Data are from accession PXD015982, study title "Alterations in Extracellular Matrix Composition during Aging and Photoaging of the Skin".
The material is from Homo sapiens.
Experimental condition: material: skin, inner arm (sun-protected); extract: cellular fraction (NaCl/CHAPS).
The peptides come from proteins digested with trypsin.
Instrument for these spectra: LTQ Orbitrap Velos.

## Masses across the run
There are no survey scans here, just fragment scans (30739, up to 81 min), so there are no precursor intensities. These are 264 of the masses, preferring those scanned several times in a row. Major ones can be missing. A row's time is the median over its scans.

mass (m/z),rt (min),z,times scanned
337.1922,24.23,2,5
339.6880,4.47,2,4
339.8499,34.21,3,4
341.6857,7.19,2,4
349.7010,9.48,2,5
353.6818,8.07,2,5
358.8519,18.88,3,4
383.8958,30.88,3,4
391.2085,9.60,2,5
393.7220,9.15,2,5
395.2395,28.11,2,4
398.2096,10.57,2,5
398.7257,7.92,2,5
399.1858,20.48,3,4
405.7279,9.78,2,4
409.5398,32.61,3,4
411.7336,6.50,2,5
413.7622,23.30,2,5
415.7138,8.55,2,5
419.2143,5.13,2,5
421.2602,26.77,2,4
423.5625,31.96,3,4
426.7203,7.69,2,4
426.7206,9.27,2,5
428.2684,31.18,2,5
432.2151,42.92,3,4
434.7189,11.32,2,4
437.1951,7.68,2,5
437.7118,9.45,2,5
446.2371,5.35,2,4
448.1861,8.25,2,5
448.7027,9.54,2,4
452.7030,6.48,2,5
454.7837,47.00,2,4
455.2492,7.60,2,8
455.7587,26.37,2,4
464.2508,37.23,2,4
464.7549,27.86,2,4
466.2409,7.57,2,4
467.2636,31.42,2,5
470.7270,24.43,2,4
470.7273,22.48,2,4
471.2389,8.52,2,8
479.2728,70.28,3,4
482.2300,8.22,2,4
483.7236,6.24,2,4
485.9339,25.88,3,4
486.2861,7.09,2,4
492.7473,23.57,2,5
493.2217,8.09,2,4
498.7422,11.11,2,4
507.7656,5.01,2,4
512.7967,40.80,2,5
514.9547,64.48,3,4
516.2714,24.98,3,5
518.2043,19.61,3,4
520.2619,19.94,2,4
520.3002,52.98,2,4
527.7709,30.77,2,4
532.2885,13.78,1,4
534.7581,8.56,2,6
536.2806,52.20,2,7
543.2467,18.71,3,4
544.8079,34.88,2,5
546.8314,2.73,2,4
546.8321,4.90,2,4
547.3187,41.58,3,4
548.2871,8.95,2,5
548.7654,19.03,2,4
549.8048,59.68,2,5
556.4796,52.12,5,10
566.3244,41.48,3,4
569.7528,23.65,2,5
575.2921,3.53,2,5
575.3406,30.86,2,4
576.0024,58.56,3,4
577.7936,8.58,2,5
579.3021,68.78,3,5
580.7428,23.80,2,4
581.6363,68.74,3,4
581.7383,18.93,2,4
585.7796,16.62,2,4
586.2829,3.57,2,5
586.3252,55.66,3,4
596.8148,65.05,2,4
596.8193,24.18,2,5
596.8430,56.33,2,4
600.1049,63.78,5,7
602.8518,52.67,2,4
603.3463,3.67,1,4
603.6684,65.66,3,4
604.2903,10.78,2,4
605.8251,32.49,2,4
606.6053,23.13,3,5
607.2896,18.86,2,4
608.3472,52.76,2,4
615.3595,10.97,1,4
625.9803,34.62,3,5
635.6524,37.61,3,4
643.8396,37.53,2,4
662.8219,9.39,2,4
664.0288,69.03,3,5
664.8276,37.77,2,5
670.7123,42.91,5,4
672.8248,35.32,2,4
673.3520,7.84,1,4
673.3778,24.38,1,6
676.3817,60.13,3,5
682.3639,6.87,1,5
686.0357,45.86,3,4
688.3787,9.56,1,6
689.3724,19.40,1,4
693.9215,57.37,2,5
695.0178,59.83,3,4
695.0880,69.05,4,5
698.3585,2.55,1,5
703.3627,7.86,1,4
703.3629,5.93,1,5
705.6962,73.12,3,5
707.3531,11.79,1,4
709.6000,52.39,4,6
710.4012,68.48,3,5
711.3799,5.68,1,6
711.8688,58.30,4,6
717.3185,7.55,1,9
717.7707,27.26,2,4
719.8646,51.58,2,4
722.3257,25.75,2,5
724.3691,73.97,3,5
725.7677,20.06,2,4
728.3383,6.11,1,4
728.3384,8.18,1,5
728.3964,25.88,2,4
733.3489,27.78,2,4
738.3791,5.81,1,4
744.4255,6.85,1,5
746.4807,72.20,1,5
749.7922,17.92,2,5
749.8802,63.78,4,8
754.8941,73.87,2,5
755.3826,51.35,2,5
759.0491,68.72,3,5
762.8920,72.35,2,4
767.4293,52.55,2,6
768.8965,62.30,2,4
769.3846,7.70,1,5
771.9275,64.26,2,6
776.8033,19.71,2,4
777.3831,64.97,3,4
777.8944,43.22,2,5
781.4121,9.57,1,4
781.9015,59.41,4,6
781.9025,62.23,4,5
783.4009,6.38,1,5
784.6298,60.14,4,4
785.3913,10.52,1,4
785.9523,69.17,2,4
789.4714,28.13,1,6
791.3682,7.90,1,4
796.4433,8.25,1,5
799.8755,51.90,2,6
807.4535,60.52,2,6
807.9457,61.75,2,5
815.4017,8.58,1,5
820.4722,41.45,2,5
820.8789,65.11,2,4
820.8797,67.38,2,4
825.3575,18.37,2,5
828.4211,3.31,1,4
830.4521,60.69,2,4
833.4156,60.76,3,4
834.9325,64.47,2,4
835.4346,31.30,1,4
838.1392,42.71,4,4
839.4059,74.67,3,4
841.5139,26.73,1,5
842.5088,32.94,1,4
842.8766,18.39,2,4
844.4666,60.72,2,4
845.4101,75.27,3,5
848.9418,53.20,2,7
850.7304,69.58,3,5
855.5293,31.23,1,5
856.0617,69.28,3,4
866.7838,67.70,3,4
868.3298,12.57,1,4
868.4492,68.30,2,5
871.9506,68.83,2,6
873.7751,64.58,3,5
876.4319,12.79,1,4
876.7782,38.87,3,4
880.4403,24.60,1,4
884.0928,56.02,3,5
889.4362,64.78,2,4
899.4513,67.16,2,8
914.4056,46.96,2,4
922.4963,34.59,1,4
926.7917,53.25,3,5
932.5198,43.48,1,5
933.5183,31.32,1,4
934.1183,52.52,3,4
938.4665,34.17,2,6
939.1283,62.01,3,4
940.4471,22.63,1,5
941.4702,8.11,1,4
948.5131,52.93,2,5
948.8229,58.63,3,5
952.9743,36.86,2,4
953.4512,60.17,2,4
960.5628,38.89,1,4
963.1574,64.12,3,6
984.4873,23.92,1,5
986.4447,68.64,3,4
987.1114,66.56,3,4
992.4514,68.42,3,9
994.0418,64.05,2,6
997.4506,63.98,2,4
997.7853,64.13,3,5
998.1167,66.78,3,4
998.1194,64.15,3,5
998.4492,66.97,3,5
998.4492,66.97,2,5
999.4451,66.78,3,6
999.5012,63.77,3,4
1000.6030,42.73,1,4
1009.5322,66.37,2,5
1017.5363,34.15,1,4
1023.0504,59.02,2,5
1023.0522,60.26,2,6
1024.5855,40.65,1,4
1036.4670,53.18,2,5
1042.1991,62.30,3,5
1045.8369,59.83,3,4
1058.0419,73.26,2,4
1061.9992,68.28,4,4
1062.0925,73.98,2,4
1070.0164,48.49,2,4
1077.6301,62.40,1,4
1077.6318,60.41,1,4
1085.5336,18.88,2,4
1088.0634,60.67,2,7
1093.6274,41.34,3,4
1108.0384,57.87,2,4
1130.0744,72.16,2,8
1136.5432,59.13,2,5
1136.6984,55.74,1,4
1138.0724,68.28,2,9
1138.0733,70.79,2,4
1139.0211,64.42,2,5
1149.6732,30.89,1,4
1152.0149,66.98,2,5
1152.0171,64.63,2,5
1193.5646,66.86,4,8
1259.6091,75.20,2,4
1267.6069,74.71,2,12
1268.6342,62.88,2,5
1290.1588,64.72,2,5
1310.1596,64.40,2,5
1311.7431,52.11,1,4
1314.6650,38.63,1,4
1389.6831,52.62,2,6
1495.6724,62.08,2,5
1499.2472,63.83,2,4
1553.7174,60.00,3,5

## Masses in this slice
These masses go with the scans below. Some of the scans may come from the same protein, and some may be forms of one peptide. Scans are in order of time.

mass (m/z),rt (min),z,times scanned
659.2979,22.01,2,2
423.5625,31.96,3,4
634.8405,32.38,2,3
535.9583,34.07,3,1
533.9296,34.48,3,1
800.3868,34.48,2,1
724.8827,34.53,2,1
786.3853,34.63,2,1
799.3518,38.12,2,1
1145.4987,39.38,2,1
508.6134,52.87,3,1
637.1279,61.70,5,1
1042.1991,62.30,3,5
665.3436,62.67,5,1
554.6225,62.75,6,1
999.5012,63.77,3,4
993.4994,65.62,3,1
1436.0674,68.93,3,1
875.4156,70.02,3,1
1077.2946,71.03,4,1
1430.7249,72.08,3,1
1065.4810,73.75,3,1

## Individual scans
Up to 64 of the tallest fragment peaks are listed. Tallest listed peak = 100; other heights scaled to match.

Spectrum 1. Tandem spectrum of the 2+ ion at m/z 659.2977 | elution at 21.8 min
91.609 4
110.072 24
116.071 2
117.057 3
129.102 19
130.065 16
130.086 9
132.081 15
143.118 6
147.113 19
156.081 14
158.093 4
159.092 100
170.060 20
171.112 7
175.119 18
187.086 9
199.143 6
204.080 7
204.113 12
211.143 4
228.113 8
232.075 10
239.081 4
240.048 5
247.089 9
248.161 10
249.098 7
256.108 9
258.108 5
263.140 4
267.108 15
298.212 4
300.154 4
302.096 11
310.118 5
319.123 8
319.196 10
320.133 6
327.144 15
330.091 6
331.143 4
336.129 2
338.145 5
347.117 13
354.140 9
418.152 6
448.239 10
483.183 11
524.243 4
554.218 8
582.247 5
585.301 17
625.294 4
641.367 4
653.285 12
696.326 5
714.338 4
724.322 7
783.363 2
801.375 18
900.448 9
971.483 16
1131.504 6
Matched peaks: 147.113 y1 | 248.161 y2 | 319.196 y3 | 448.239 y4 | 585.301 y5 | 714.338 y6 | 801.375 y7 | 900.448 y8 | 971.483 y9 | 1131.504 y10 | 347.117 b2 | 418.152 b3 | 129.102 y1-H2O | 130.086 y1-NH3 | 696.326 y6-H2O | 783.363 y7-H2O | 319.123 a2 | 143.118 int AV-CO | 171.112 int AV | 204.080 int C[+57.0215]A-CO | 232.075 int C[+57.0215]A | 249.098 int EH-H2O | 267.108 int EH | 320.133 int HEA-H2O | 331.143 int C[+57.0215]AV | 336.129 int SEH-H2O | 338.145 int HEA | 354.140 int SEH | 483.183 int SEHE | 110.072 imm. H | 159.092 imm. W
Top hit: WC[+57.0215]AVSEHEATK
Assignment confidence: very high

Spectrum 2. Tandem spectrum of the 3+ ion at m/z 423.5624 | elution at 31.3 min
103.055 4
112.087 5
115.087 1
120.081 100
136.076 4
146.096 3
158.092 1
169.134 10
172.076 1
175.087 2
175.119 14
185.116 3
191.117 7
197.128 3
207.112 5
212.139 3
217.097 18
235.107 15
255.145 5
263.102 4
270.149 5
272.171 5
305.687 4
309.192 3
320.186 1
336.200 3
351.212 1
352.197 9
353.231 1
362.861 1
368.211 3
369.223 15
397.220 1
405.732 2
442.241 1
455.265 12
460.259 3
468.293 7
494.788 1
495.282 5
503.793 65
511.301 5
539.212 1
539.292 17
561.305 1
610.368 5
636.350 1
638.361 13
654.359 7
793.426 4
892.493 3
Matched peaks: 175.119 y1 | 272.171 y2 | 369.223 y3 | 185.116 y3 2+ | 468.293 y4 | 654.359 y6 | 405.732 y7 2+ | 455.265 y8 2+ | 503.793 y9 2+ | 336.200 y9 3+ | 561.305 y10 2+ | 263.102 b2 | 158.092 y1-NH3 | 255.145 y2-NH3 | 351.212 y3-H2O | 352.197 y3-NH3 | 636.350 y6-H2O | 793.426 y7-NH3 | 397.220 y7-NH3 2+ | 892.493 y8-NH3 | 494.788 y9-H2O 2+ | 495.282 y9-NH3 2+ | 235.107 a2 | 169.134 int PV-CO | 197.128 int PV | 353.231 int PVR | 442.241 int VRGE | 539.292 int PVRGE | 638.361 int PVRGEV | 112.087 imm. R-NH3 | 120.081 imm. F
Top hit: FDPVRGEVPPR
Assignment confidence: very high

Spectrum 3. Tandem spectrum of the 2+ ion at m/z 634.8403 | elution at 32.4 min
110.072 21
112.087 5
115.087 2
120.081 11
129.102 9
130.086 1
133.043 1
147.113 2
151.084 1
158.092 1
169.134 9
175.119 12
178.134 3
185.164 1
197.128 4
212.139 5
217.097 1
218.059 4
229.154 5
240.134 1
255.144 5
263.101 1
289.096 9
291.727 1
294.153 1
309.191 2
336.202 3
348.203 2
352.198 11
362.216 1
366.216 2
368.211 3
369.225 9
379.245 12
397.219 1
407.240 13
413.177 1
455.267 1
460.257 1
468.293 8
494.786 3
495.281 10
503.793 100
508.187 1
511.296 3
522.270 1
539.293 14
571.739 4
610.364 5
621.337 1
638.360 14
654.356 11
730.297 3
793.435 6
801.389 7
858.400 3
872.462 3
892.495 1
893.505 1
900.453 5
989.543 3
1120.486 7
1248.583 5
The same neutral mass as scan 2, in a different charge state. The peaks in common include scan 2's b2, y1, y3, y4, y6, y8 2+ and y9 2+.
Matched peaks: 175.119 y1 | 369.225 y3 | 468.293 y4 | 654.356 y6 | 455.267 y8 2+ | 503.793 y9 2+ | 263.101 b2 | 801.389 b7 | 900.453 b8 | 158.092 y1-NH3 | 255.144 y2-NH3 | 352.198 y3-NH3 | 793.435 y7-NH3 | 397.219 y7-NH3 2+ | 892.495 y8-NH3 | 989.543 y9-NH3 | 494.786 y9-H2O 2+ | 495.281 y9-NH3 2+ | 872.462 a8 | 169.134 int PV-CO | 197.128 int PV | 539.293 int PVRGE | 638.360 int PVRGEV | 112.087 imm. R-NH3 | 120.081 imm. F
Top hit: FDPVRGEVPPR
Assignment confidence: very high

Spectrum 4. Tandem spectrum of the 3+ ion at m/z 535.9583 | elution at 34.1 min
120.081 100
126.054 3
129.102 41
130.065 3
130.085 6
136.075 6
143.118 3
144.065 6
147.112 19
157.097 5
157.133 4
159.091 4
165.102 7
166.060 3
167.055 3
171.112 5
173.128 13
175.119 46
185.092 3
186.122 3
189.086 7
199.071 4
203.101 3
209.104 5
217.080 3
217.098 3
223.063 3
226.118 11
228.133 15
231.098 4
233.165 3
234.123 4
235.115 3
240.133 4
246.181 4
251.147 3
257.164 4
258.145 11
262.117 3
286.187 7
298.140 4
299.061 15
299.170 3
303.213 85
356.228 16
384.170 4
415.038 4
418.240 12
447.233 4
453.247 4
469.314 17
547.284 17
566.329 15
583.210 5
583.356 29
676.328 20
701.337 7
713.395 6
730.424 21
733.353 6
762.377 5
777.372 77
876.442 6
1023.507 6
Matched peaks: 175.119 y1 | 303.213 y2 | 418.240 y3 | 547.284 y4 | 676.328 y5 | 777.372 y6 | 876.442 y7 | 1023.507 y8 | 186.122 b2 | 356.228 b4 | 469.314 b5 | 583.356 b6 | 730.424 b7 | 286.187 y2-NH3 | 566.329 b6-NH3 | 713.395 b7-NH3 | 129.102 int GV-CO | 143.118 int VA-CO | 157.097 int GV | 171.112 int VA | 203.101 int TE-CO | 228.133 int IN | 231.098 int TE | 234.123 int NF-CO | 262.117 int NF | 299.170 int AIN | 120.081 imm. F
Top hit: KGVAINFVTEEDKR
Assignment confidence: very high

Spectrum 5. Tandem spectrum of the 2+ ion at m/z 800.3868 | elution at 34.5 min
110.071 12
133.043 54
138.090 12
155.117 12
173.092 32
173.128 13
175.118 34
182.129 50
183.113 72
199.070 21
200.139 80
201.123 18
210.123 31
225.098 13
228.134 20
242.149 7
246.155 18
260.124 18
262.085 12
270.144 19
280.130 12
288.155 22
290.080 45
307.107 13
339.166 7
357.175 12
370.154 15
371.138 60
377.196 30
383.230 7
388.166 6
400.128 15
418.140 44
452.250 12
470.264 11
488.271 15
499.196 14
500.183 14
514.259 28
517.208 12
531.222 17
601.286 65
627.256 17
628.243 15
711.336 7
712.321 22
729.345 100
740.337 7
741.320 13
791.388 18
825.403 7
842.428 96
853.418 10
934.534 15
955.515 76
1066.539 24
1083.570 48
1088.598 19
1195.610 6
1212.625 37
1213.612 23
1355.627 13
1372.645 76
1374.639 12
Matched peaks: 175.118 y1 | 246.155 y2 | 377.196 y3 | 514.259 y4 | 601.286 y5 | 729.345 y6 | 842.428 y7 | 955.515 y8 | 1083.570 y9 | 1212.625 y10 | 1372.645 y11 | 228.134 b2 | 388.166 b3 | 517.208 b4 | 711.336 y6-H2O | 712.321 y6-NH3 | 825.403 y7-NH3 | 1066.539 y9-NH3 | 1355.627 y11-NH3 | 210.123 b2-H2O | 370.154 b3-H2O | 371.138 b3-NH3 | 499.196 b4-H2O | 500.183 b4-NH3 | 627.256 b5-H2O | 628.243 b5-NH3 | 740.337 b6-H2O | 741.320 b6-NH3 | 853.418 b7-H2O | 200.139 a2 | 791.388 precursor-H2O 2+ | 225.098 int SH | 242.149 int QL | 262.085 int C[+57.0215]E-CO | 290.080 int C[+57.0215]E | 400.128 int C[+57.0215]EQ-H2O | 418.140 int C[+57.0215]EQ | 531.222 int C[+57.0215]EQL | 110.071 imm. H | 133.043 imm. C(cam)
Top hit: QVC[+57.0215]EQLIQSHMAR
Assignment confidence: very high

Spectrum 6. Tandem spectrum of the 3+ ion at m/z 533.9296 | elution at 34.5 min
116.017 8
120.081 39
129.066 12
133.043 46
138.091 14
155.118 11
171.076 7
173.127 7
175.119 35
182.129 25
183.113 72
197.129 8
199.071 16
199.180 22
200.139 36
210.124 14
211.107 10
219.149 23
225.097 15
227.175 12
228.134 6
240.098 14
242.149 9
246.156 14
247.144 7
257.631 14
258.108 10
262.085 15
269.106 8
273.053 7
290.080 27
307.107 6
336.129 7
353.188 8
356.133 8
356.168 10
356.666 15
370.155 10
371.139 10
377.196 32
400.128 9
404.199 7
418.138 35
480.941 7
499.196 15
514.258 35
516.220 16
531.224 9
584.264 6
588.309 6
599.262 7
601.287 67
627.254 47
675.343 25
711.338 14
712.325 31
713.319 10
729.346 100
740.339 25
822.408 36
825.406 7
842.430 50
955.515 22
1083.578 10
Same neutral mass as scan 5, in a different charge state and at about the same time. The peaks in common include that scan's y2, y3, y4, y5, y6, y7, y8 and y9.
Matched peaks: 175.119 y1 | 246.156 y2 | 377.196 y3 | 514.258 y4 | 257.631 y4 2+ | 601.287 y5 | 729.346 y6 | 842.430 y7 | 955.515 y8 | 1083.578 y9 | 228.134 b2 | 584.264 y5-NH3 | 711.338 y6-H2O | 712.325 y6-NH3 | 356.168 y6-H2O 2+ | 356.666 y6-NH3 2+ | 825.406 y7-NH3 | 210.124 b2-H2O | 211.107 b2-NH3 | 370.155 b3-H2O | 371.139 b3-NH3 | 499.196 b4-H2O | 627.254 b5-H2O | 740.339 b6-H2O | 200.139 a2 | 199.180 int LI-CO | 225.097 int SH | 227.175 int LI | 240.098 int EQ-H2O | 242.149 int QL | 258.108 int EQ | 262.085 int C[+57.0215]E-CO | 269.106 int HM | 290.080 int C[+57.0215]E | 400.128 int C[+57.0215]EQ-H2O | 418.138 int C[+57.0215]EQ | 531.224 int C[+57.0215]EQL | 133.043 imm. C(cam)
Top hit: QVC[+57.0215]EQLIQSHMAR
Assignment confidence: very high

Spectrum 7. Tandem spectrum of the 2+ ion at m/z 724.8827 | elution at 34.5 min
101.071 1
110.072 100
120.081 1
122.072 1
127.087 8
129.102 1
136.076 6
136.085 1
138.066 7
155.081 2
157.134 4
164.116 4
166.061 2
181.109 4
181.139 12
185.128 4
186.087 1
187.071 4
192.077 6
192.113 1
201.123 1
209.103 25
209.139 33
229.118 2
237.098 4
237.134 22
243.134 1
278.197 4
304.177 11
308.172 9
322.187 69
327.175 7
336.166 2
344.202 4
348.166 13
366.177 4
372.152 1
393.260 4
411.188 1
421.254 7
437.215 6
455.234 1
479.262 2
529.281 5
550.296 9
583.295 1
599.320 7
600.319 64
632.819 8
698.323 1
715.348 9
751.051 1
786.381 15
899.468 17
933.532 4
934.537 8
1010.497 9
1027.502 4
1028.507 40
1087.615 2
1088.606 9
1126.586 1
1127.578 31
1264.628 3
Matched peaks: 181.139 y1 | 344.202 y2 | 529.281 y4 | 600.319 y5 | 715.348 y6 | 786.381 y7 | 899.468 y8 | 1028.507 y9 | 1127.578 y10 | 1264.628 y11 | 632.819 y11 2+ | 185.128 b2 | 322.187 b3 | 421.254 b4 | 550.296 b5 | 327.175 y2-NH3 | 455.234 y3-NH3 | 583.295 y5-NH3 | 698.323 y6-NH3 | 1010.497 y9-H2O | 304.177 b3-H2O | 157.134 a2 | 393.260 a4 | 181.109 int AH-CO | 186.087 int GQ | 187.071 int AD | 201.123 int VE-CO | 209.103 int AH | 209.139 int HV-CO | 229.118 int VE | 237.134 int HV | 243.134 int EL | 308.172 int AHV | 348.166 int HVE-H2O | 366.177 int HVE | 372.152 int DAGQ | 437.215 int AHVE | 479.262 int HVEL | 101.071 imm. Q | 110.072 imm. H | 136.076 imm. Y
Top hit: IAHVELADAGQYR[+6.0201]
Assignment confidence: very high

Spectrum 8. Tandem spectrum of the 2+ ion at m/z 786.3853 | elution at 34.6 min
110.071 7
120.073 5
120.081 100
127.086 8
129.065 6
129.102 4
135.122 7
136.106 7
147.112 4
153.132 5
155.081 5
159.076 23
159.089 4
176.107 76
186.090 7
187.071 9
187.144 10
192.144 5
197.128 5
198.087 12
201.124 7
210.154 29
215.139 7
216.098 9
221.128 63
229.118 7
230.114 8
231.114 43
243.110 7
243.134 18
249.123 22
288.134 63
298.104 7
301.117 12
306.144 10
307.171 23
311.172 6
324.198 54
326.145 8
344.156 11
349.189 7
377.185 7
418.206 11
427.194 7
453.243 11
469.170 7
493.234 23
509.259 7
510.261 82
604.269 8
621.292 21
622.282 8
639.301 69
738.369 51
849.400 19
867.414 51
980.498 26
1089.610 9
Matched peaks: none made
Top hit: unknown

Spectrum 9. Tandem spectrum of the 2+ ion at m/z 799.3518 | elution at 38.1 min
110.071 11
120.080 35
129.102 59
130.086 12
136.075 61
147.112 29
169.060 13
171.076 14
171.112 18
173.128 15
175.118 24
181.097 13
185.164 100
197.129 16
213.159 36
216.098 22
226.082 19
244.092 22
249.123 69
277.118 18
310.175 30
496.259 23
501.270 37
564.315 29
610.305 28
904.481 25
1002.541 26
Matched peaks: 147.112 y1 | 310.175 y2 | 496.259 y3 | 610.305 y4 | 213.159 b2 | 129.102 y1-H2O | 130.086 y1-NH3 | 185.164 a2 | 136.075 imm. Y
Top hit: VLNEEC[+57.0215]DQNWYK
Assignment confidence: high

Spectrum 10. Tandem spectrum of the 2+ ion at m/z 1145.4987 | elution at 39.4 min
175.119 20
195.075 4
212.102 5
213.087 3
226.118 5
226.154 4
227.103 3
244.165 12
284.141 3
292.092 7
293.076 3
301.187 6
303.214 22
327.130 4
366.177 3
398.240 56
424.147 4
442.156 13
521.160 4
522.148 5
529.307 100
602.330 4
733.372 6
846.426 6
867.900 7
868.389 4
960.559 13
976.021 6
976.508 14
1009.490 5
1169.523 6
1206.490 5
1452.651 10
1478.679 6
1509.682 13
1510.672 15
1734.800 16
Matched peaks: 175.119 y1 | 303.214 y2 | 529.307 y4 | 846.426 y7 | 1009.490 y8 | 1169.523 y9 | 1452.651 y11 | 1509.682 y12 | 1734.800 y14 | 867.900 y14 2+ | 212.102 b2 | 327.130 b3 | 195.075 b2-NH3 | 424.147 b4-NH3 | 213.087 int PD | 226.118 int PQ | 227.103 int PE | 284.141 int PW | 442.156 int PDND | 1510.672 y12 isotope
Top hit: NPDNDPQGPWC[+57.0215]YTTDPEKR
Assignment confidence: very high

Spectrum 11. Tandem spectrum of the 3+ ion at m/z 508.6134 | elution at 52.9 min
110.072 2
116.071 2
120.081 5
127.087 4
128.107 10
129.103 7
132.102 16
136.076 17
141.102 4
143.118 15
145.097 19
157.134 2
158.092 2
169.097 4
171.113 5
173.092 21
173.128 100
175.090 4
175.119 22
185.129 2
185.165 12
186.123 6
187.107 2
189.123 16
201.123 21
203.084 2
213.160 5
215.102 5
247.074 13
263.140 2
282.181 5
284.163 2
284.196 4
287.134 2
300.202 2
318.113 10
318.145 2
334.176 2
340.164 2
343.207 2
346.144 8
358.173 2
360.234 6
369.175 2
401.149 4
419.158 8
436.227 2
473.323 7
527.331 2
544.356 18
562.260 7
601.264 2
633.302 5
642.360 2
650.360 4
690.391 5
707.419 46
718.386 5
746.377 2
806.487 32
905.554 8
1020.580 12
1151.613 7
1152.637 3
Matched peaks: 175.119 y1 | 360.234 y2 | 473.323 y3 | 544.356 y4 | 707.419 y5 | 806.487 y6 | 905.554 y7 | 1020.580 y8 | 1151.613 y9 | 201.123 b2 | 158.092 y1-NH3 | 343.207 y2-NH3 | 527.331 y4-NH3 | 690.391 y5-NH3 | 284.163 b3-H2O | 601.264 b6-H2O | 173.128 a2 | 145.097 int TA-CO | 157.134 int AL-CO | 173.092 int TA | 175.090 int AM-CO | 185.129 int AL | 187.107 int DV-CO | 203.084 int AM | 215.102 int DV | 247.074 int MD | 263.140 int VY | 318.113 int AMD | 334.176 int VYA | 346.144 int MDV | 419.158 int TAMD | 136.076 imm. Y
Top hit: TVTAMDVVYALK[+57.0215]R
Assignment confidence: high

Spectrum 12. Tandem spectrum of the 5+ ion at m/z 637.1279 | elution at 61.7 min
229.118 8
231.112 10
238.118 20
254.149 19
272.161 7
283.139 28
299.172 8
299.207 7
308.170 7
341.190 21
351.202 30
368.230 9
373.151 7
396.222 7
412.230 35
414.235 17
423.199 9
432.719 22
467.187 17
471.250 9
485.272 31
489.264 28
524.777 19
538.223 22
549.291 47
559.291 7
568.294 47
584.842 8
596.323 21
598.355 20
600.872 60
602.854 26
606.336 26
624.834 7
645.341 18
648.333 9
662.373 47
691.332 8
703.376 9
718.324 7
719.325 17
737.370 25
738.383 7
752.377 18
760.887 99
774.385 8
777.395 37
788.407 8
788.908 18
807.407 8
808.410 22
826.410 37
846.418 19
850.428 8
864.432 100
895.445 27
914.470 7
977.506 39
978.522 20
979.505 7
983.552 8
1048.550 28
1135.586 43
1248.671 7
Matched peaks: 341.190 y2 | 412.230 y3 | 549.291 y4 | 662.373 y5 | 777.395 y6 | 864.432 y7 | 432.719 y7 2+ | 977.506 y8 | 489.264 y8 2+ | 1048.550 y9 | 524.777 y9 2+ | 1135.586 y10 | 568.294 y10 2+ | 1248.671 y11 | 624.834 y11 2+ | 299.207 b3 | 414.235 b4 | 485.272 b5 | 598.355 b6 | 983.552 b10 | 596.323 b12 2+ | 703.376 b14 2+ | 760.887 b15 2+ | 826.410 b16 2+ | 645.341 y5-NH3 | 846.418 y7-H2O | 559.291 y10-H2O 2+ | 396.222 b4-H2O | 752.377 b15-NH3 2+ | 229.118 int DL | 254.149 int ALS-H2O | 272.161 int ALS | 283.139 int PNA | 299.172 int NAL | 308.170 int VAH | 423.199 int AHVD | 467.187 int HVDD
Top hit: KVADALTNAVAHVDDMPNALSALSDLHAH[+57.0215]K
Assignment confidence: low
Alternative assignments: KVADALTNAVAHVDDMPNALSALSDLHAHK[+57.0215] [very low]

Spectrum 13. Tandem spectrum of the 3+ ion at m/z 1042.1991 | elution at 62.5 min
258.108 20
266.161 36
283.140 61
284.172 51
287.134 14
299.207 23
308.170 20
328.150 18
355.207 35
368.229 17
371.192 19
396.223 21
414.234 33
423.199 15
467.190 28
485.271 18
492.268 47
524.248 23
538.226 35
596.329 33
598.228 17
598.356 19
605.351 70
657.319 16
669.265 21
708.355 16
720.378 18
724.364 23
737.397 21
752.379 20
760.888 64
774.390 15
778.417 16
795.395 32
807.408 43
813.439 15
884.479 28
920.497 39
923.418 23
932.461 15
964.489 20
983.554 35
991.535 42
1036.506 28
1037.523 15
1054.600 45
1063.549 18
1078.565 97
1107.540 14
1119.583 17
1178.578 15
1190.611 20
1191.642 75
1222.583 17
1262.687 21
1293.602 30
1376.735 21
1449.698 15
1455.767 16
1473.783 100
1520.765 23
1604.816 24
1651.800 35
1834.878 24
Matched peaks: 284.172 y2 | 355.207 y3 | 492.268 y4 | 605.351 y5 | 720.378 y6 | 807.408 y7 | 920.497 y8 | 991.535 y9 | 1078.565 y10 | 1262.687 y12 | 1376.735 y13 | 1473.783 y14 | 737.397 y14 2+ | 1604.816 y15 | 1834.878 y17 | 299.207 b3 | 414.234 b4 | 485.271 b5 | 598.356 b6 | 813.439 b8 | 884.479 b9 | 983.554 b10 | 1054.600 b11 | 1191.642 b12 | 596.329 b12 2+ | 1520.765 b15 | 760.888 b15 2+ | 1651.800 b16 | 266.161 y2-H2O | 1455.767 y14-H2O | 396.223 b4-H2O | 752.379 b15-NH3 2+ | 258.108 int ADA | 283.140 int PNA | 287.134 int TNA | 308.170 int VAH | 371.192 int ADAL | 423.199 int AHVD | 467.190 int HVDD
Top hit: KVADALTNAVAHVDDMPNALSALSDLHAHK
Assignment confidence: very high

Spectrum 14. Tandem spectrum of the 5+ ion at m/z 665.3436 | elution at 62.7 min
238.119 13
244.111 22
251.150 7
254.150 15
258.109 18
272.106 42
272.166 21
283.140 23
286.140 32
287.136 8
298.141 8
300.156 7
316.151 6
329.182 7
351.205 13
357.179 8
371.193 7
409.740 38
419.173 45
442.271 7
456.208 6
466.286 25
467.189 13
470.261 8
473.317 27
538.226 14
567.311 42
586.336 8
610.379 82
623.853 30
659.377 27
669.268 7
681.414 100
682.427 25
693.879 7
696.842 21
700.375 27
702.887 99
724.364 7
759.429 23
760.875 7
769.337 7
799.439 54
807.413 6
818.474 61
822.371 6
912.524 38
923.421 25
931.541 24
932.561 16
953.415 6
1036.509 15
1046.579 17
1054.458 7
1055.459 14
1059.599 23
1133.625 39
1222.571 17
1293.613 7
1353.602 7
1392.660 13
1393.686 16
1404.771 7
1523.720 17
Matched peaks: 473.317 y3 | 610.379 y4 | 681.414 y5 | 818.474 y6 | 409.740 y6 2+ | 466.286 y7 2+ | 1046.579 y8 | 1133.625 y9 | 567.311 y9 2+ | 623.853 y10 2+ | 659.377 y11 2+ | 1404.771 y12 | 702.887 y12 2+ | 759.429 y13 2+ | 286.140 b3 | 357.179 b4 | 470.261 b5 | 1392.660 b14 | 696.842 b14 2+ | 1523.720 b15 | 693.879 y12-H2O 2+ | 329.182 a4 | 251.150 int LH | 258.109 int ADA | 283.140 int PNA | 287.136 int TNA | 298.141 int LSD-H2O | 300.156 int DAL | 316.151 int LSD | 371.193 int ADAL | 467.189 int HVDD
Top hit: VADALTNAVAHVDDMPNALSALSDLHAHK[+57.0215]LR
Assignment confidence: moderate

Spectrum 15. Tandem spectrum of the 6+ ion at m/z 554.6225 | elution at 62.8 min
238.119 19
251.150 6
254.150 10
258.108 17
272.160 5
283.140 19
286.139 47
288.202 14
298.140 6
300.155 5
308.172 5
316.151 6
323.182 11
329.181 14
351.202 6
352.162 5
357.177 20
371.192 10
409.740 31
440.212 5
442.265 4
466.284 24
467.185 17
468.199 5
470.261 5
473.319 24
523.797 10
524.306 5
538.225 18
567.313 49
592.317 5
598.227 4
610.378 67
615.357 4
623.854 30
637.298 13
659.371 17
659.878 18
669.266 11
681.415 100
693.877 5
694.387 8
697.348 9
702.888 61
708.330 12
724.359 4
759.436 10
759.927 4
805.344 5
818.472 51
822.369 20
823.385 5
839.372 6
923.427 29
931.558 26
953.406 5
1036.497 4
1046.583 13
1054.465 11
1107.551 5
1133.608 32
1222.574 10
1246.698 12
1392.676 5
Matched peaks: 288.202 y2 | 473.319 y3 | 610.378 y4 | 681.415 y5 | 818.472 y6 | 409.740 y6 2+ | 931.558 y7 | 466.284 y7 2+ | 1046.583 y8 | 523.797 y8 2+ | 1133.608 y9 | 567.313 y9 2+ | 1246.698 y10 | 623.854 y10 2+ | 659.371 y11 2+ | 702.888 y12 2+ | 759.436 y13 2+ | 286.139 b3 | 357.177 b4 | 470.261 b5 | 1392.676 b14 | 693.877 y12-H2O 2+ | 329.181 a4 | 442.265 a5 | 251.150 int LH | 254.150 int ALS-H2O | 258.108 int ADA | 272.160 int ALS | 283.140 int PNA | 298.140 int LSD-H2O | 300.155 int DAL | 308.172 int VAH | 316.151 int LSD | 323.182 int HK[+57.0215] | 352.162 int HVD | 371.192 int ADAL | 467.185 int HVDD | 659.878 y11 2+ isotope
Top hit: VADALTNAVAHVDDMPNALSALSDLHAHK[+57.0215]LR
Assignment confidence: high

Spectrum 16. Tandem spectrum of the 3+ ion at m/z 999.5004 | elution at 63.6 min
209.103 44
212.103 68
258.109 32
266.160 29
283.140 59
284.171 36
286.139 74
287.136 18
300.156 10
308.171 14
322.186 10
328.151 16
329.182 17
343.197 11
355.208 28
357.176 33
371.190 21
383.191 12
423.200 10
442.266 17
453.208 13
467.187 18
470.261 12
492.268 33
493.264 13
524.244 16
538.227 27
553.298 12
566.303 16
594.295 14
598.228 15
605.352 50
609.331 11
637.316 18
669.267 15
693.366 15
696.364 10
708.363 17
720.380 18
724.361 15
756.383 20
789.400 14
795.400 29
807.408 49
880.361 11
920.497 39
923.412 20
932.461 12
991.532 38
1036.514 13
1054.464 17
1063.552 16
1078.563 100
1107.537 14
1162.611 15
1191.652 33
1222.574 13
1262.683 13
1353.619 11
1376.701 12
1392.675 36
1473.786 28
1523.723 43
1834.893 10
Compared with scan 13, this peptide measures about 128.10 Da lighter. The peaks in common include scan 13's y6, y7, y8, y9, y10, y12, y14 and y17. Shifted by that mass: scan 13's b4 to 286.139 (b3 here), b5 to 357.176 (b4 here), b6 to 470.261 (b5 here), b9 to 756.383 (b8 here), b12 to 1063.552 (b11 here).
Matched peaks: 284.171 y2 | 355.208 y3 | 492.268 y4 | 605.352 y5 | 720.380 y6 | 807.408 y7 | 920.497 y8 | 991.532 y9 | 1078.563 y10 | 1191.652 y11 | 1262.683 y12 | 1473.786 y14 | 1834.893 y17 | 286.139 b3 | 357.176 b4 | 470.261 b5 | 756.383 b8 | 1063.552 b11 | 1162.611 b12 | 1392.675 b14 | 1523.723 b15 | 266.160 y2-H2O | 789.400 y7-H2O | 553.298 b6-H2O | 329.182 a4 | 442.266 a5 | 209.103 int AH | 212.103 int PN | 258.109 int ADA | 283.140 int PNA | 287.136 int TNA | 300.156 int DAL | 308.171 int VAH | 322.186 int LHA | 343.197 int ALSA | 371.190 int ADAL | 423.200 int AHVD | 453.208 int SDLH | 467.187 int HVDD
Top hit: VADALTNAVAHVDDMPNALSALSDLHAHK
Assignment confidence: very high

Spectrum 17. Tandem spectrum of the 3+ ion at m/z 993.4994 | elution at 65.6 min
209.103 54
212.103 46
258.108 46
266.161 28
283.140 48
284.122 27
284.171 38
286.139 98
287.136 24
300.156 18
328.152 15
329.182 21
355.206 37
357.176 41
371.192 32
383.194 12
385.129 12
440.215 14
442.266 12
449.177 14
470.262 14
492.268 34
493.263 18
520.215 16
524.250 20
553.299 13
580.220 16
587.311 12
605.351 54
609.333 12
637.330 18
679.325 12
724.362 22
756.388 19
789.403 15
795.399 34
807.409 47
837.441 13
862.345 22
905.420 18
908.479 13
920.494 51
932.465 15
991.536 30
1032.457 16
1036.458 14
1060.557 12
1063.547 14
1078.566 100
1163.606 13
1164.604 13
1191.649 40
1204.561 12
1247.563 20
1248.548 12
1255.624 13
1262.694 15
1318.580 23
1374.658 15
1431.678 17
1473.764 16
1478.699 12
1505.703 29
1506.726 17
Matched peaks: 284.171 y2 | 355.206 y3 | 492.268 y4 | 605.351 y5 | 807.409 y7 | 920.494 y8 | 991.536 y9 | 1078.566 y10 | 1191.649 y11 | 1262.694 y12 | 1473.764 y14 | 286.139 b3 | 357.176 b4 | 470.262 b5 | 756.388 b8 | 1063.547 b11 | 1374.658 b14 | 1505.703 b15 | 266.161 y2-H2O | 789.403 y7-H2O | 1060.557 y10-H2O | 1431.678 y28-NH3 2+ | 553.299 b6-H2O | 837.441 b9-H2O | 908.479 b10-H2O | 679.325 b14-NH3 2+ | 329.182 a4 | 442.266 a5 | 209.103 int AH | 212.103 int PN | 258.108 int ADA | 283.140 int PNA | 287.136 int TNA | 300.156 int DAL | 371.192 int ADAL | 449.177 int HVD[-18.0106]D
Top hit: VADALTNAVAHVD[-18.0106]DMPNALSALSDLHAHK
Assignment confidence: low
Alternative assignments: VADALTNAVAHVDD[-18.0106]MPNALSALSDLHAHK [low]

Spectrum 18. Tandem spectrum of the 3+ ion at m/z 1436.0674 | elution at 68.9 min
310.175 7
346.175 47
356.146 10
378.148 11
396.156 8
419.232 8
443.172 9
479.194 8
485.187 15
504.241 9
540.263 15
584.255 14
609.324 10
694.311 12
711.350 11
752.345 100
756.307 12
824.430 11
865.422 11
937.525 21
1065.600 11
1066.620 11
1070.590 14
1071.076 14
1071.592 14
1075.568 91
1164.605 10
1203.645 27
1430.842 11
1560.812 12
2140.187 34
Matched peaks: 310.175 y2 | 540.263 y4 | 752.345 y6 | 865.422 y7 | 1075.568 y9 | 1203.645 y10 | 2140.187 y19 | 1070.590 y19 2+ | 346.175 b3-H2O | 356.146 int PEE | 378.148 int TYM-H2O | 396.156 int TYM | 485.187 int PEEE | 584.255 int PEEEV
Top hit: VTYMTAQGDPEEEVIGTVM[+15.9949]VPGSQNNLLLKPLLPDTEYK
Assignment confidence: very low
Alternative assignments: VTYM[+15.9949]TAQGDPEEEVIGTVMVPGSQNNLLLKPLLPDTEYK [very low]

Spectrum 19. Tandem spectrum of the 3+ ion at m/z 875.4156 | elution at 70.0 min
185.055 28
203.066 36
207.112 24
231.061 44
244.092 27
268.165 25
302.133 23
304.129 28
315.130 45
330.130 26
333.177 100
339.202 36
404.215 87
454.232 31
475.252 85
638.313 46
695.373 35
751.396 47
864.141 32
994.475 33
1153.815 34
Matched peaks: 333.177 y3 | 404.215 y4 | 475.252 y5 | 638.313 y6 | 751.396 y7 | 994.475 y9 | 231.061 b2 | 330.130 b3 | 203.066 a2 | 302.133 a3 | 244.092 int QD | 268.165 int PGL | 315.130 int QDA | 339.202 int PGLA
Top hit: DDVSSFVDPGLALQDAQDLYAAGEK
Assignment confidence: high

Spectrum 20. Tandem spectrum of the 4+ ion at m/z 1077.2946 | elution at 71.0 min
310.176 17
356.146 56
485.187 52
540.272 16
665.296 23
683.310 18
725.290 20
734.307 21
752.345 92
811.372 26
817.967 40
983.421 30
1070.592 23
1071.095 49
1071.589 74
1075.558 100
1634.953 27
Matched peaks: 310.176 y2 | 540.272 y4 | 752.345 y6 | 1075.558 y9 | 1070.592 y19 2+ | 683.310 b6 | 811.372 b7 | 983.421 b9 | 665.296 b6-H2O | 356.146 int PEE | 485.187 int PEEE | 1071.095 y19 2+ isotope | 1071.589 y19 2+ 2nd isotope
Top hit: VTYM[+15.9949]TAQGDPEEEVIGTVMVPGSQNNLLLKPLLPDTEYK
Assignment confidence: low

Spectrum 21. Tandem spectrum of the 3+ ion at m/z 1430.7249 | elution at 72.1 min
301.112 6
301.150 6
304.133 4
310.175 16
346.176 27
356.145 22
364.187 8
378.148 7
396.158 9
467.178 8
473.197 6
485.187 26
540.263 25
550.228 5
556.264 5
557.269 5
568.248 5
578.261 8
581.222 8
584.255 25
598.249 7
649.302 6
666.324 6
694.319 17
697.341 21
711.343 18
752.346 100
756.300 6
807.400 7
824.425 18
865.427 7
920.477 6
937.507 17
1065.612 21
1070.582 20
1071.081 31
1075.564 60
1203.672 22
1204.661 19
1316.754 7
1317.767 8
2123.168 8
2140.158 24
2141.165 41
Matched peaks: 310.175 y2 | 540.263 y4 | 752.346 y6 | 865.427 y7 | 1075.564 y9 | 1316.754 y11 | 2140.158 y19 | 1070.582 y19 2+ | 364.187 b3 | 346.176 b3-H2O | 578.261 b5-H2O | 649.302 b6-H2O | 301.112 int QGD | 301.150 int TAQ | 304.133 int MTA | 356.145 int PEE | 378.148 int TYM-H2O | 396.158 int TYM | 485.187 int PEEE | 584.255 int PEEEV | 697.341 int PEEEVI | 1071.081 y19 2+ isotope | 1317.767 y11 isotope | 2141.165 y19 isotope
Top hit: VTYMTAQGDPEEEVIGTVMVPGSQNNLLLKPLLPDTEYK
Assignment confidence: low

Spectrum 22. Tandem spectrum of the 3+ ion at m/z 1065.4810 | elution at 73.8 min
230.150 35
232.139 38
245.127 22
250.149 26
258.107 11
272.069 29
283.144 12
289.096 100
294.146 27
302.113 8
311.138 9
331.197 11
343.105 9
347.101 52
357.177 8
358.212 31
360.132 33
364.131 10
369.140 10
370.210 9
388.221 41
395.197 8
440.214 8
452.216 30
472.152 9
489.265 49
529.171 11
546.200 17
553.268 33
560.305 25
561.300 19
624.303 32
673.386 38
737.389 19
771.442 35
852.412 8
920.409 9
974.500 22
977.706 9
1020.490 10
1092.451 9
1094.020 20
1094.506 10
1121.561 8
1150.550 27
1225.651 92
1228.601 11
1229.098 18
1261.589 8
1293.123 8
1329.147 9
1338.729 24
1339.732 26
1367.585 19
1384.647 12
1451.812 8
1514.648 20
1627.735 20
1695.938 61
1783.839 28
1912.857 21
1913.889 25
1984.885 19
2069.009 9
Matched peaks: 294.146 y2 | 395.197 y3 | 452.216 y4 | 553.268 y5 | 624.303 y6 | 737.389 y7 | 852.412 y8 | 347.101 b3 | 546.200 b5 | 230.150 y2-CH4SO | 331.197 y3-CH4SO | 388.221 y4-CH4SO | 489.265 y5-CH4SO | 560.305 y6-CH4SO | 673.386 y7-CH4SO | 974.500 y9-CH4SO | 1020.490 y9-H2O | 1121.561 y10-CH4SO | 529.171 b5-NH3
Top hit: GEC[+57.0215]QAEGVLFFQGDREWFWDLATGTM[+15.9949]K
Assignment confidence: high

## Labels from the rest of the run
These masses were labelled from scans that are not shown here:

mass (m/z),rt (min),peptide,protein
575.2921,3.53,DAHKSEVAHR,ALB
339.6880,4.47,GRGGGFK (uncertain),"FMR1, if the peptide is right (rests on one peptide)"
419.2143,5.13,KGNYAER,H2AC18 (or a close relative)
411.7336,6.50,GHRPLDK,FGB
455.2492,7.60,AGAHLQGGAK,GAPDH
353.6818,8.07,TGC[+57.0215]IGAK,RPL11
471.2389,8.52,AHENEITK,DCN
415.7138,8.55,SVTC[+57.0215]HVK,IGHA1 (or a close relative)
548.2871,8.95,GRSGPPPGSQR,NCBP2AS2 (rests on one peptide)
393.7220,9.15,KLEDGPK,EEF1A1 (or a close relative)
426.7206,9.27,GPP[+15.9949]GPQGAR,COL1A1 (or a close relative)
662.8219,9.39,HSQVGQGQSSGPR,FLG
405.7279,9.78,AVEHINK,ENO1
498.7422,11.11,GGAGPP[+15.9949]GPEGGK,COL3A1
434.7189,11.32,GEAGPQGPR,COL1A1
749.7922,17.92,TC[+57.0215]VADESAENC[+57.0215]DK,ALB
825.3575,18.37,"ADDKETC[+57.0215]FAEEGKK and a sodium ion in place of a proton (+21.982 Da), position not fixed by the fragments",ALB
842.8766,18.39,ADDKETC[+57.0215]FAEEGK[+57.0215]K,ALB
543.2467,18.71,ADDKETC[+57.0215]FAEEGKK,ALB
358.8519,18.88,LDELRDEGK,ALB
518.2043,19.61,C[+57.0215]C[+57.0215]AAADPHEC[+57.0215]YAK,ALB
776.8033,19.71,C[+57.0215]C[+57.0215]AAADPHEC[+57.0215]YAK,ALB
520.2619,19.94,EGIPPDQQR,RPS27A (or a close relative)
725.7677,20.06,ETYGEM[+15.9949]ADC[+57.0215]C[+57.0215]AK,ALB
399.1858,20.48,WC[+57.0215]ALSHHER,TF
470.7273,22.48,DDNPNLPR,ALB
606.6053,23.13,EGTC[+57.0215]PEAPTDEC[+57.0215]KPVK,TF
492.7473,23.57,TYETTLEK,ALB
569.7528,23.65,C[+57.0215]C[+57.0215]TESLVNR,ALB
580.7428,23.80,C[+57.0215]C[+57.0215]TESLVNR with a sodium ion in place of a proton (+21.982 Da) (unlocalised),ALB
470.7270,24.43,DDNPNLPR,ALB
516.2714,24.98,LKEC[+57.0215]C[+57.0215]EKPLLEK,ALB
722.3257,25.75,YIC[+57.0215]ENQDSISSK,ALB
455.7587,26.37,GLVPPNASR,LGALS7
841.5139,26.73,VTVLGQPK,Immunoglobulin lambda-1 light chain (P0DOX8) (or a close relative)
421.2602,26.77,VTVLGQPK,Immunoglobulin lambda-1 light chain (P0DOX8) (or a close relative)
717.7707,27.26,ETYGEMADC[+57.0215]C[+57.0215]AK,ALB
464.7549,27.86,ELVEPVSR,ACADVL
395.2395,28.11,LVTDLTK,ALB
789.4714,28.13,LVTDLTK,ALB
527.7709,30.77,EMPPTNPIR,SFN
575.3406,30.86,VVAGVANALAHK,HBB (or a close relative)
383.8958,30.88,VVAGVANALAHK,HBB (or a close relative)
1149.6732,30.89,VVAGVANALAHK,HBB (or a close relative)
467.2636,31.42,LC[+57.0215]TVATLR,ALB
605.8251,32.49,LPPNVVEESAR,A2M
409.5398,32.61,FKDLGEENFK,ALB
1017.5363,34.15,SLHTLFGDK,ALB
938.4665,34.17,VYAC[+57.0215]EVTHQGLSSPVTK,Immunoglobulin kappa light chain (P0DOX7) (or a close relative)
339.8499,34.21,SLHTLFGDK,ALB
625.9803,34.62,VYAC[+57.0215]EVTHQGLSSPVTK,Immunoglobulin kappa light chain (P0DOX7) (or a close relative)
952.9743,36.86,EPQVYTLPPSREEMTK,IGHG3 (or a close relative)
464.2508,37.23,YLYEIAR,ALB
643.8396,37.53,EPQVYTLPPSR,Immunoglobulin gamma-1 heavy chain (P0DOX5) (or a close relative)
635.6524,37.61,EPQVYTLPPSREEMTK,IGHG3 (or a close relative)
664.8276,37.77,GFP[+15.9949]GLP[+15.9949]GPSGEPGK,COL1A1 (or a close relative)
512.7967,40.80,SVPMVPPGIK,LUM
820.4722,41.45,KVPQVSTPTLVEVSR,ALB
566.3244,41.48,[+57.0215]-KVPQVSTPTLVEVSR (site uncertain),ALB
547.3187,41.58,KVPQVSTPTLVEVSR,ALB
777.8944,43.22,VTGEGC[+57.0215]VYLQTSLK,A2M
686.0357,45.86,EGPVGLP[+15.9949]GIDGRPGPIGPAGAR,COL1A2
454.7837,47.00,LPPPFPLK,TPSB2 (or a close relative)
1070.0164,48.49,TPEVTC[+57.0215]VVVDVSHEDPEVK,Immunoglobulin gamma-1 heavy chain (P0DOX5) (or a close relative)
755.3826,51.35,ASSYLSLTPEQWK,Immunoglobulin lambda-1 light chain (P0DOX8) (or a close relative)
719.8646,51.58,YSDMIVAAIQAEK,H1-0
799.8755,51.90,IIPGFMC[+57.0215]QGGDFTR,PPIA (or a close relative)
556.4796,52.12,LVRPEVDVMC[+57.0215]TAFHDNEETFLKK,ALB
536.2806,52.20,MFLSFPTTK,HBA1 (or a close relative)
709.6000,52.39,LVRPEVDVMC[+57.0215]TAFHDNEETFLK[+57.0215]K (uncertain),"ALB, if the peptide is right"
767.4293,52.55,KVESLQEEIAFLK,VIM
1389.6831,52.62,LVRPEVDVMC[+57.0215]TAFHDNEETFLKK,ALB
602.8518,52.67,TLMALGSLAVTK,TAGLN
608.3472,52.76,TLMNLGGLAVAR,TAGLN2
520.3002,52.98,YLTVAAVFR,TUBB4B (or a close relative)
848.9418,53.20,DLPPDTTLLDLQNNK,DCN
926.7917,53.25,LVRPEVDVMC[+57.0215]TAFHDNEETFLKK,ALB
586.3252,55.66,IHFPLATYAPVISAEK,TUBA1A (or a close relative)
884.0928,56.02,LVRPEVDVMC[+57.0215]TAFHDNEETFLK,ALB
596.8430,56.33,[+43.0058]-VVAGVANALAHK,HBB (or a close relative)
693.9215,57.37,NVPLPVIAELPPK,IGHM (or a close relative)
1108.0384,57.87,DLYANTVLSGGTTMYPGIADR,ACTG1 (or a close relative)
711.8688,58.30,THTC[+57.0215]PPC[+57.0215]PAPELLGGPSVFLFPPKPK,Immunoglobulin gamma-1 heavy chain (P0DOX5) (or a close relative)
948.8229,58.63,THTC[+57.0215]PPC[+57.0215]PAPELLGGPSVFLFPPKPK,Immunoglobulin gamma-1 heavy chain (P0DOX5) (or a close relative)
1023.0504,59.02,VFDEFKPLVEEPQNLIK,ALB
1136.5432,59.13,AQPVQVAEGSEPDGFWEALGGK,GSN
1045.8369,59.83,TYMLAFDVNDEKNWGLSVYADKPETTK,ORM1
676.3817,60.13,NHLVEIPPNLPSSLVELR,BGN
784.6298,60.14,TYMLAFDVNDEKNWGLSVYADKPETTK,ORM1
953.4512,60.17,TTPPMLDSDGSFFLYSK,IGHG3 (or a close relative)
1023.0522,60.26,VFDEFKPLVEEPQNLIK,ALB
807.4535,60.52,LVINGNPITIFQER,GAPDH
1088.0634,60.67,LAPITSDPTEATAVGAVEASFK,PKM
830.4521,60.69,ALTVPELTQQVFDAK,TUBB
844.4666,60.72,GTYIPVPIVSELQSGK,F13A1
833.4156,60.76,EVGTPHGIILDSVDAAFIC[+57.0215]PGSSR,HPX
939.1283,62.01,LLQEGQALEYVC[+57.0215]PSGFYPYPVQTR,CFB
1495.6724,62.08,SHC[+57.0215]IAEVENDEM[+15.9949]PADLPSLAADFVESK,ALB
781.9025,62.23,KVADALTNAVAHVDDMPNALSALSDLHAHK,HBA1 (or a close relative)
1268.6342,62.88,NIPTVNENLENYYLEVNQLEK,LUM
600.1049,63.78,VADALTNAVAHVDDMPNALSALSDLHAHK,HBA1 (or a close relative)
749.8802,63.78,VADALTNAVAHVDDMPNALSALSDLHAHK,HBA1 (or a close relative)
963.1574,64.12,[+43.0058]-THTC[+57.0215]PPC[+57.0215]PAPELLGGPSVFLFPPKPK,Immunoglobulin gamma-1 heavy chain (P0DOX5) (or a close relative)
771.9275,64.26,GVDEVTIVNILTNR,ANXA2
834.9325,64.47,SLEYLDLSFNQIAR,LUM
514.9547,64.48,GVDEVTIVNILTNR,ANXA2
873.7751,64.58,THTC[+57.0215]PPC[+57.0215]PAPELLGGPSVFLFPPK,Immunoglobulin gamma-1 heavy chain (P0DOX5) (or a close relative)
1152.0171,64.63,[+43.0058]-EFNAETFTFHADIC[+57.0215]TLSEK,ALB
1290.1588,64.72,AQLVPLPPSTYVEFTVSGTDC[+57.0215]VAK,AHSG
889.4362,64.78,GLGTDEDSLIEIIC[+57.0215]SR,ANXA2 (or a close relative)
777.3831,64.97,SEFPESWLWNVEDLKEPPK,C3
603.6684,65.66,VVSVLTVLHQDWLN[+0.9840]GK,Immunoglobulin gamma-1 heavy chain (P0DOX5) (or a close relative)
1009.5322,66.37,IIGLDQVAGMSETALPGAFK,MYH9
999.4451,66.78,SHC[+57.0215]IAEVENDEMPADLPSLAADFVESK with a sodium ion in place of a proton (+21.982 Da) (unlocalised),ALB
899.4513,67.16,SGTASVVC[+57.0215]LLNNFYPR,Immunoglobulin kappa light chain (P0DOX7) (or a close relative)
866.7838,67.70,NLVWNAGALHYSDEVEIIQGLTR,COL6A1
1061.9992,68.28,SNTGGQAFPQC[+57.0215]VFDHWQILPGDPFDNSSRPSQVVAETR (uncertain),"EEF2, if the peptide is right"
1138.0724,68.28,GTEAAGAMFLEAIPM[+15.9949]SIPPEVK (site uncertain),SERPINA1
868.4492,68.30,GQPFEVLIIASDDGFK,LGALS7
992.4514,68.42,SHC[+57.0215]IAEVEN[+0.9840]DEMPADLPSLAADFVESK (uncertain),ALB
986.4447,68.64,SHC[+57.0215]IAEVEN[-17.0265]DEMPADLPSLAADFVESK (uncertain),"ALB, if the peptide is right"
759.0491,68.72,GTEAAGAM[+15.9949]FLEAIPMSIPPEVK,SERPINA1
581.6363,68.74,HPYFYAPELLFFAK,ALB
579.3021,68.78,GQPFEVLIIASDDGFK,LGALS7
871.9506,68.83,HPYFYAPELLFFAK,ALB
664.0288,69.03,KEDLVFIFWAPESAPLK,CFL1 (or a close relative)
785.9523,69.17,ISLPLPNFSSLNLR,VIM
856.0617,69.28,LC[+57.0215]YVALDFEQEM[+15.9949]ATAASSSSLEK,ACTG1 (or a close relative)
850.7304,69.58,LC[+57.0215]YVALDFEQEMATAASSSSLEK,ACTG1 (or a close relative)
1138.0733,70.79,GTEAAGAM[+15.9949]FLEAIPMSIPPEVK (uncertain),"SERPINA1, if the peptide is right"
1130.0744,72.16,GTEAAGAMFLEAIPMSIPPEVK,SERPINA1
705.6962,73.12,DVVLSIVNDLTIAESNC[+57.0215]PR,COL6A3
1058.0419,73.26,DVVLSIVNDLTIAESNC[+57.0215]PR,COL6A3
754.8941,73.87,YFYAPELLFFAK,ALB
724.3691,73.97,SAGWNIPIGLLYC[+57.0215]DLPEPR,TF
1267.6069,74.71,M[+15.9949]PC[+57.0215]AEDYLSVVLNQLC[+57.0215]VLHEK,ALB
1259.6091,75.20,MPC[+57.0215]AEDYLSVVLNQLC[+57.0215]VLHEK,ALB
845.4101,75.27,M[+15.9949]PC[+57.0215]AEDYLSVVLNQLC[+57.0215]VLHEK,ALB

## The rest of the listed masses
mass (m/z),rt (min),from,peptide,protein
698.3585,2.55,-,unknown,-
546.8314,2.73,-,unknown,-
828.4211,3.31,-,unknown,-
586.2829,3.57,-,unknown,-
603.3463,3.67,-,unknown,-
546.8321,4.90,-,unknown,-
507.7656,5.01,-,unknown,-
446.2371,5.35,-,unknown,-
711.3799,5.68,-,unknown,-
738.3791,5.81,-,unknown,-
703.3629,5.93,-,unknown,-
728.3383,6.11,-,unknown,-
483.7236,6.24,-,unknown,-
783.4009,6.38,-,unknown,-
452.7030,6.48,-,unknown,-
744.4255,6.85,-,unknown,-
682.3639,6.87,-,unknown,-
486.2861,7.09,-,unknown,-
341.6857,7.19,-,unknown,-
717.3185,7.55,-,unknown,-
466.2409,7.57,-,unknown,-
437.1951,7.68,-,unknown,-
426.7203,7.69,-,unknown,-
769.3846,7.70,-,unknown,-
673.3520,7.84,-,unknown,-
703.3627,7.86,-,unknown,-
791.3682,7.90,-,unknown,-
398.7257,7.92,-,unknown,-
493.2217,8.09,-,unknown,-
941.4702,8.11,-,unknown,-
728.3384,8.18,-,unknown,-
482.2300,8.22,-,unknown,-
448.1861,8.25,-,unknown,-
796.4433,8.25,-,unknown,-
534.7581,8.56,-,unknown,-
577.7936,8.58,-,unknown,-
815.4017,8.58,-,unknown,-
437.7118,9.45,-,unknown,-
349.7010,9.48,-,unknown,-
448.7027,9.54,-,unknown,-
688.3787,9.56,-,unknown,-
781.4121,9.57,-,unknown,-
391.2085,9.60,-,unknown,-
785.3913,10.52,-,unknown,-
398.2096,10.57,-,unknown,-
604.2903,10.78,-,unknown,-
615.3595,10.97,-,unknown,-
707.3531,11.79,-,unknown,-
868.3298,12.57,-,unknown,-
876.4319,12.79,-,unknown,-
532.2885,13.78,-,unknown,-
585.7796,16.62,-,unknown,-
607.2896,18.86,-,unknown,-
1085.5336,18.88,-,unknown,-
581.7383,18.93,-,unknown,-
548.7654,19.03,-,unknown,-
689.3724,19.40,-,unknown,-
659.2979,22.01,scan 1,WC[+57.0215]AVSEHEATK,TF
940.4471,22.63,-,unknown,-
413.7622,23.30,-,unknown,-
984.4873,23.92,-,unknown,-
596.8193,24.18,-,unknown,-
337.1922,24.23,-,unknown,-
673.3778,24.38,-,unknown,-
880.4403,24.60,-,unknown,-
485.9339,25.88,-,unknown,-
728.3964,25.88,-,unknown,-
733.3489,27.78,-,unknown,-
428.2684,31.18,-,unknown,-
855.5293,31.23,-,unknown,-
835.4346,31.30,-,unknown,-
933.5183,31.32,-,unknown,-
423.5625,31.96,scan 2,FDPVRGEVPPR,HPX
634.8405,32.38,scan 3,FDPVRGEVPPR,HPX
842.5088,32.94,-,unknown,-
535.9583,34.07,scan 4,KGVAINFVTEEDKR,EIF4A2
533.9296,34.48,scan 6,QVC[+57.0215]EQLIQSHMAR,COL14A1
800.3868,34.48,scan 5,QVC[+57.0215]EQLIQSHMAR,COL14A1
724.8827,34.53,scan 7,IAHVELADAGQYR[+6.0201],HSPG2
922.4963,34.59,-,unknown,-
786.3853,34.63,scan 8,unknown,-
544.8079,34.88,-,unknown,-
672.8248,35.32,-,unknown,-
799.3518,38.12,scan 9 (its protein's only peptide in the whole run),VLNEEC[+57.0215]DQNWYK,GRB2 (rests on one peptide)
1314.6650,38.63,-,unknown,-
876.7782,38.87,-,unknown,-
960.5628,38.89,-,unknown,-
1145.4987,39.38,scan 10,NPDNDPQGPWC[+57.0215]YTTDPEKR,PLG
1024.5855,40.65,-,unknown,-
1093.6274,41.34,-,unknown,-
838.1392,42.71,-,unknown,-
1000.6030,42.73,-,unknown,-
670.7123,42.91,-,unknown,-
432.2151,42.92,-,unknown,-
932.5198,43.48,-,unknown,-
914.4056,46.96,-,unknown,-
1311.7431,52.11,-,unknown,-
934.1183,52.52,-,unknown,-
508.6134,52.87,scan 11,TVTAMDVVYALK[+57.0215]R,H4C1
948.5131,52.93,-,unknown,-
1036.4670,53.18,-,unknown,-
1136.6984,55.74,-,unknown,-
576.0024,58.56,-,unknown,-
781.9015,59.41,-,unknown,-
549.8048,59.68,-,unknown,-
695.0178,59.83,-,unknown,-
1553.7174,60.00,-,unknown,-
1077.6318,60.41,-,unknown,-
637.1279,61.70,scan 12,KVADALTNAVAHVDDMPNALSALSDLHAH[+57.0215]K (uncertain),"HBA1 (or a close relative), if the peptide is right"
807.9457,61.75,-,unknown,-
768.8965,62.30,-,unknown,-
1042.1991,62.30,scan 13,KVADALTNAVAHVDDMPNALSALSDLHAHK,HBA1 (or a close relative)
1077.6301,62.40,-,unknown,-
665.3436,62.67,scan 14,VADALTNAVAHVDDMPNALSALSDLHAHK[+57.0215]LR (uncertain),"HBA1 (or a close relative), if the peptide is right"
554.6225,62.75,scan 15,VADALTNAVAHVDDMPNALSALSDLHAHK[+57.0215]LR,HBA1 (or a close relative)
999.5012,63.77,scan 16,VADALTNAVAHVDDMPNALSALSDLHAHK,HBA1 (or a close relative)
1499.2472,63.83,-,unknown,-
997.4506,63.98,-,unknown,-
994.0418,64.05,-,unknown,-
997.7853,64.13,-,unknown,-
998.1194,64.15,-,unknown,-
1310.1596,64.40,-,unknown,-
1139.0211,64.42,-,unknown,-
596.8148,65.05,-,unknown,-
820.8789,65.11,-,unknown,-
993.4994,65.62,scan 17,VADALTNAVAHVD[-18.0106]DMPNALSALSDLHAHK (site uncertain),HBA1 (or a close relative)
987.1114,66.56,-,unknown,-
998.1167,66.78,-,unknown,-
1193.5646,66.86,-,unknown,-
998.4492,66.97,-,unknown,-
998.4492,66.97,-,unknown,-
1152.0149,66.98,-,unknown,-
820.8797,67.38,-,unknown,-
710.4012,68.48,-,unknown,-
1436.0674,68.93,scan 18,VTYMTAQGDPEEEVIGTVM[+15.9949]VPGSQNNLLLKPLLPDTEYK (only a guess),"COL14A1, if the peptide is right"
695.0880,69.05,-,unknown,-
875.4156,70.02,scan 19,DDVSSFVDPGLALQDAQDLYAAGEK,ANXA8
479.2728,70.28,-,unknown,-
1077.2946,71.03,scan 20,VTYM[+15.9949]TAQGDPEEEVIGTVMVPGSQNNLLLKPLLPDTEYK (uncertain),"COL14A1, if the peptide is right"
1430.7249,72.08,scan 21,VTYMTAQGDPEEEVIGTVMVPGSQNNLLLKPLLPDTEYK (uncertain),"COL14A1, if the peptide is right"
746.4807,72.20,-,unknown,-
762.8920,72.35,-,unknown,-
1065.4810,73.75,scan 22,GEC[+57.0215]QAEGVLFFQGDREWFWDLATGTM[+15.9949]K,HPX
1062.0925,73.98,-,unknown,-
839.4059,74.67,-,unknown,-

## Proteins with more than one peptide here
- Scans 2, 3 and 22: 2 peptides of Hemopexin (HPX, P02790). These scans cover residues 152-178 and 209-219 of its 462 residues.
- Scans 13, 15, 16 and 17: 3 peptides of Hemoglobin subunit alpha (HBA1, P69905). These scans cover residues 62-93 of its 142 residues. Scans 12 and 14 may belong here too.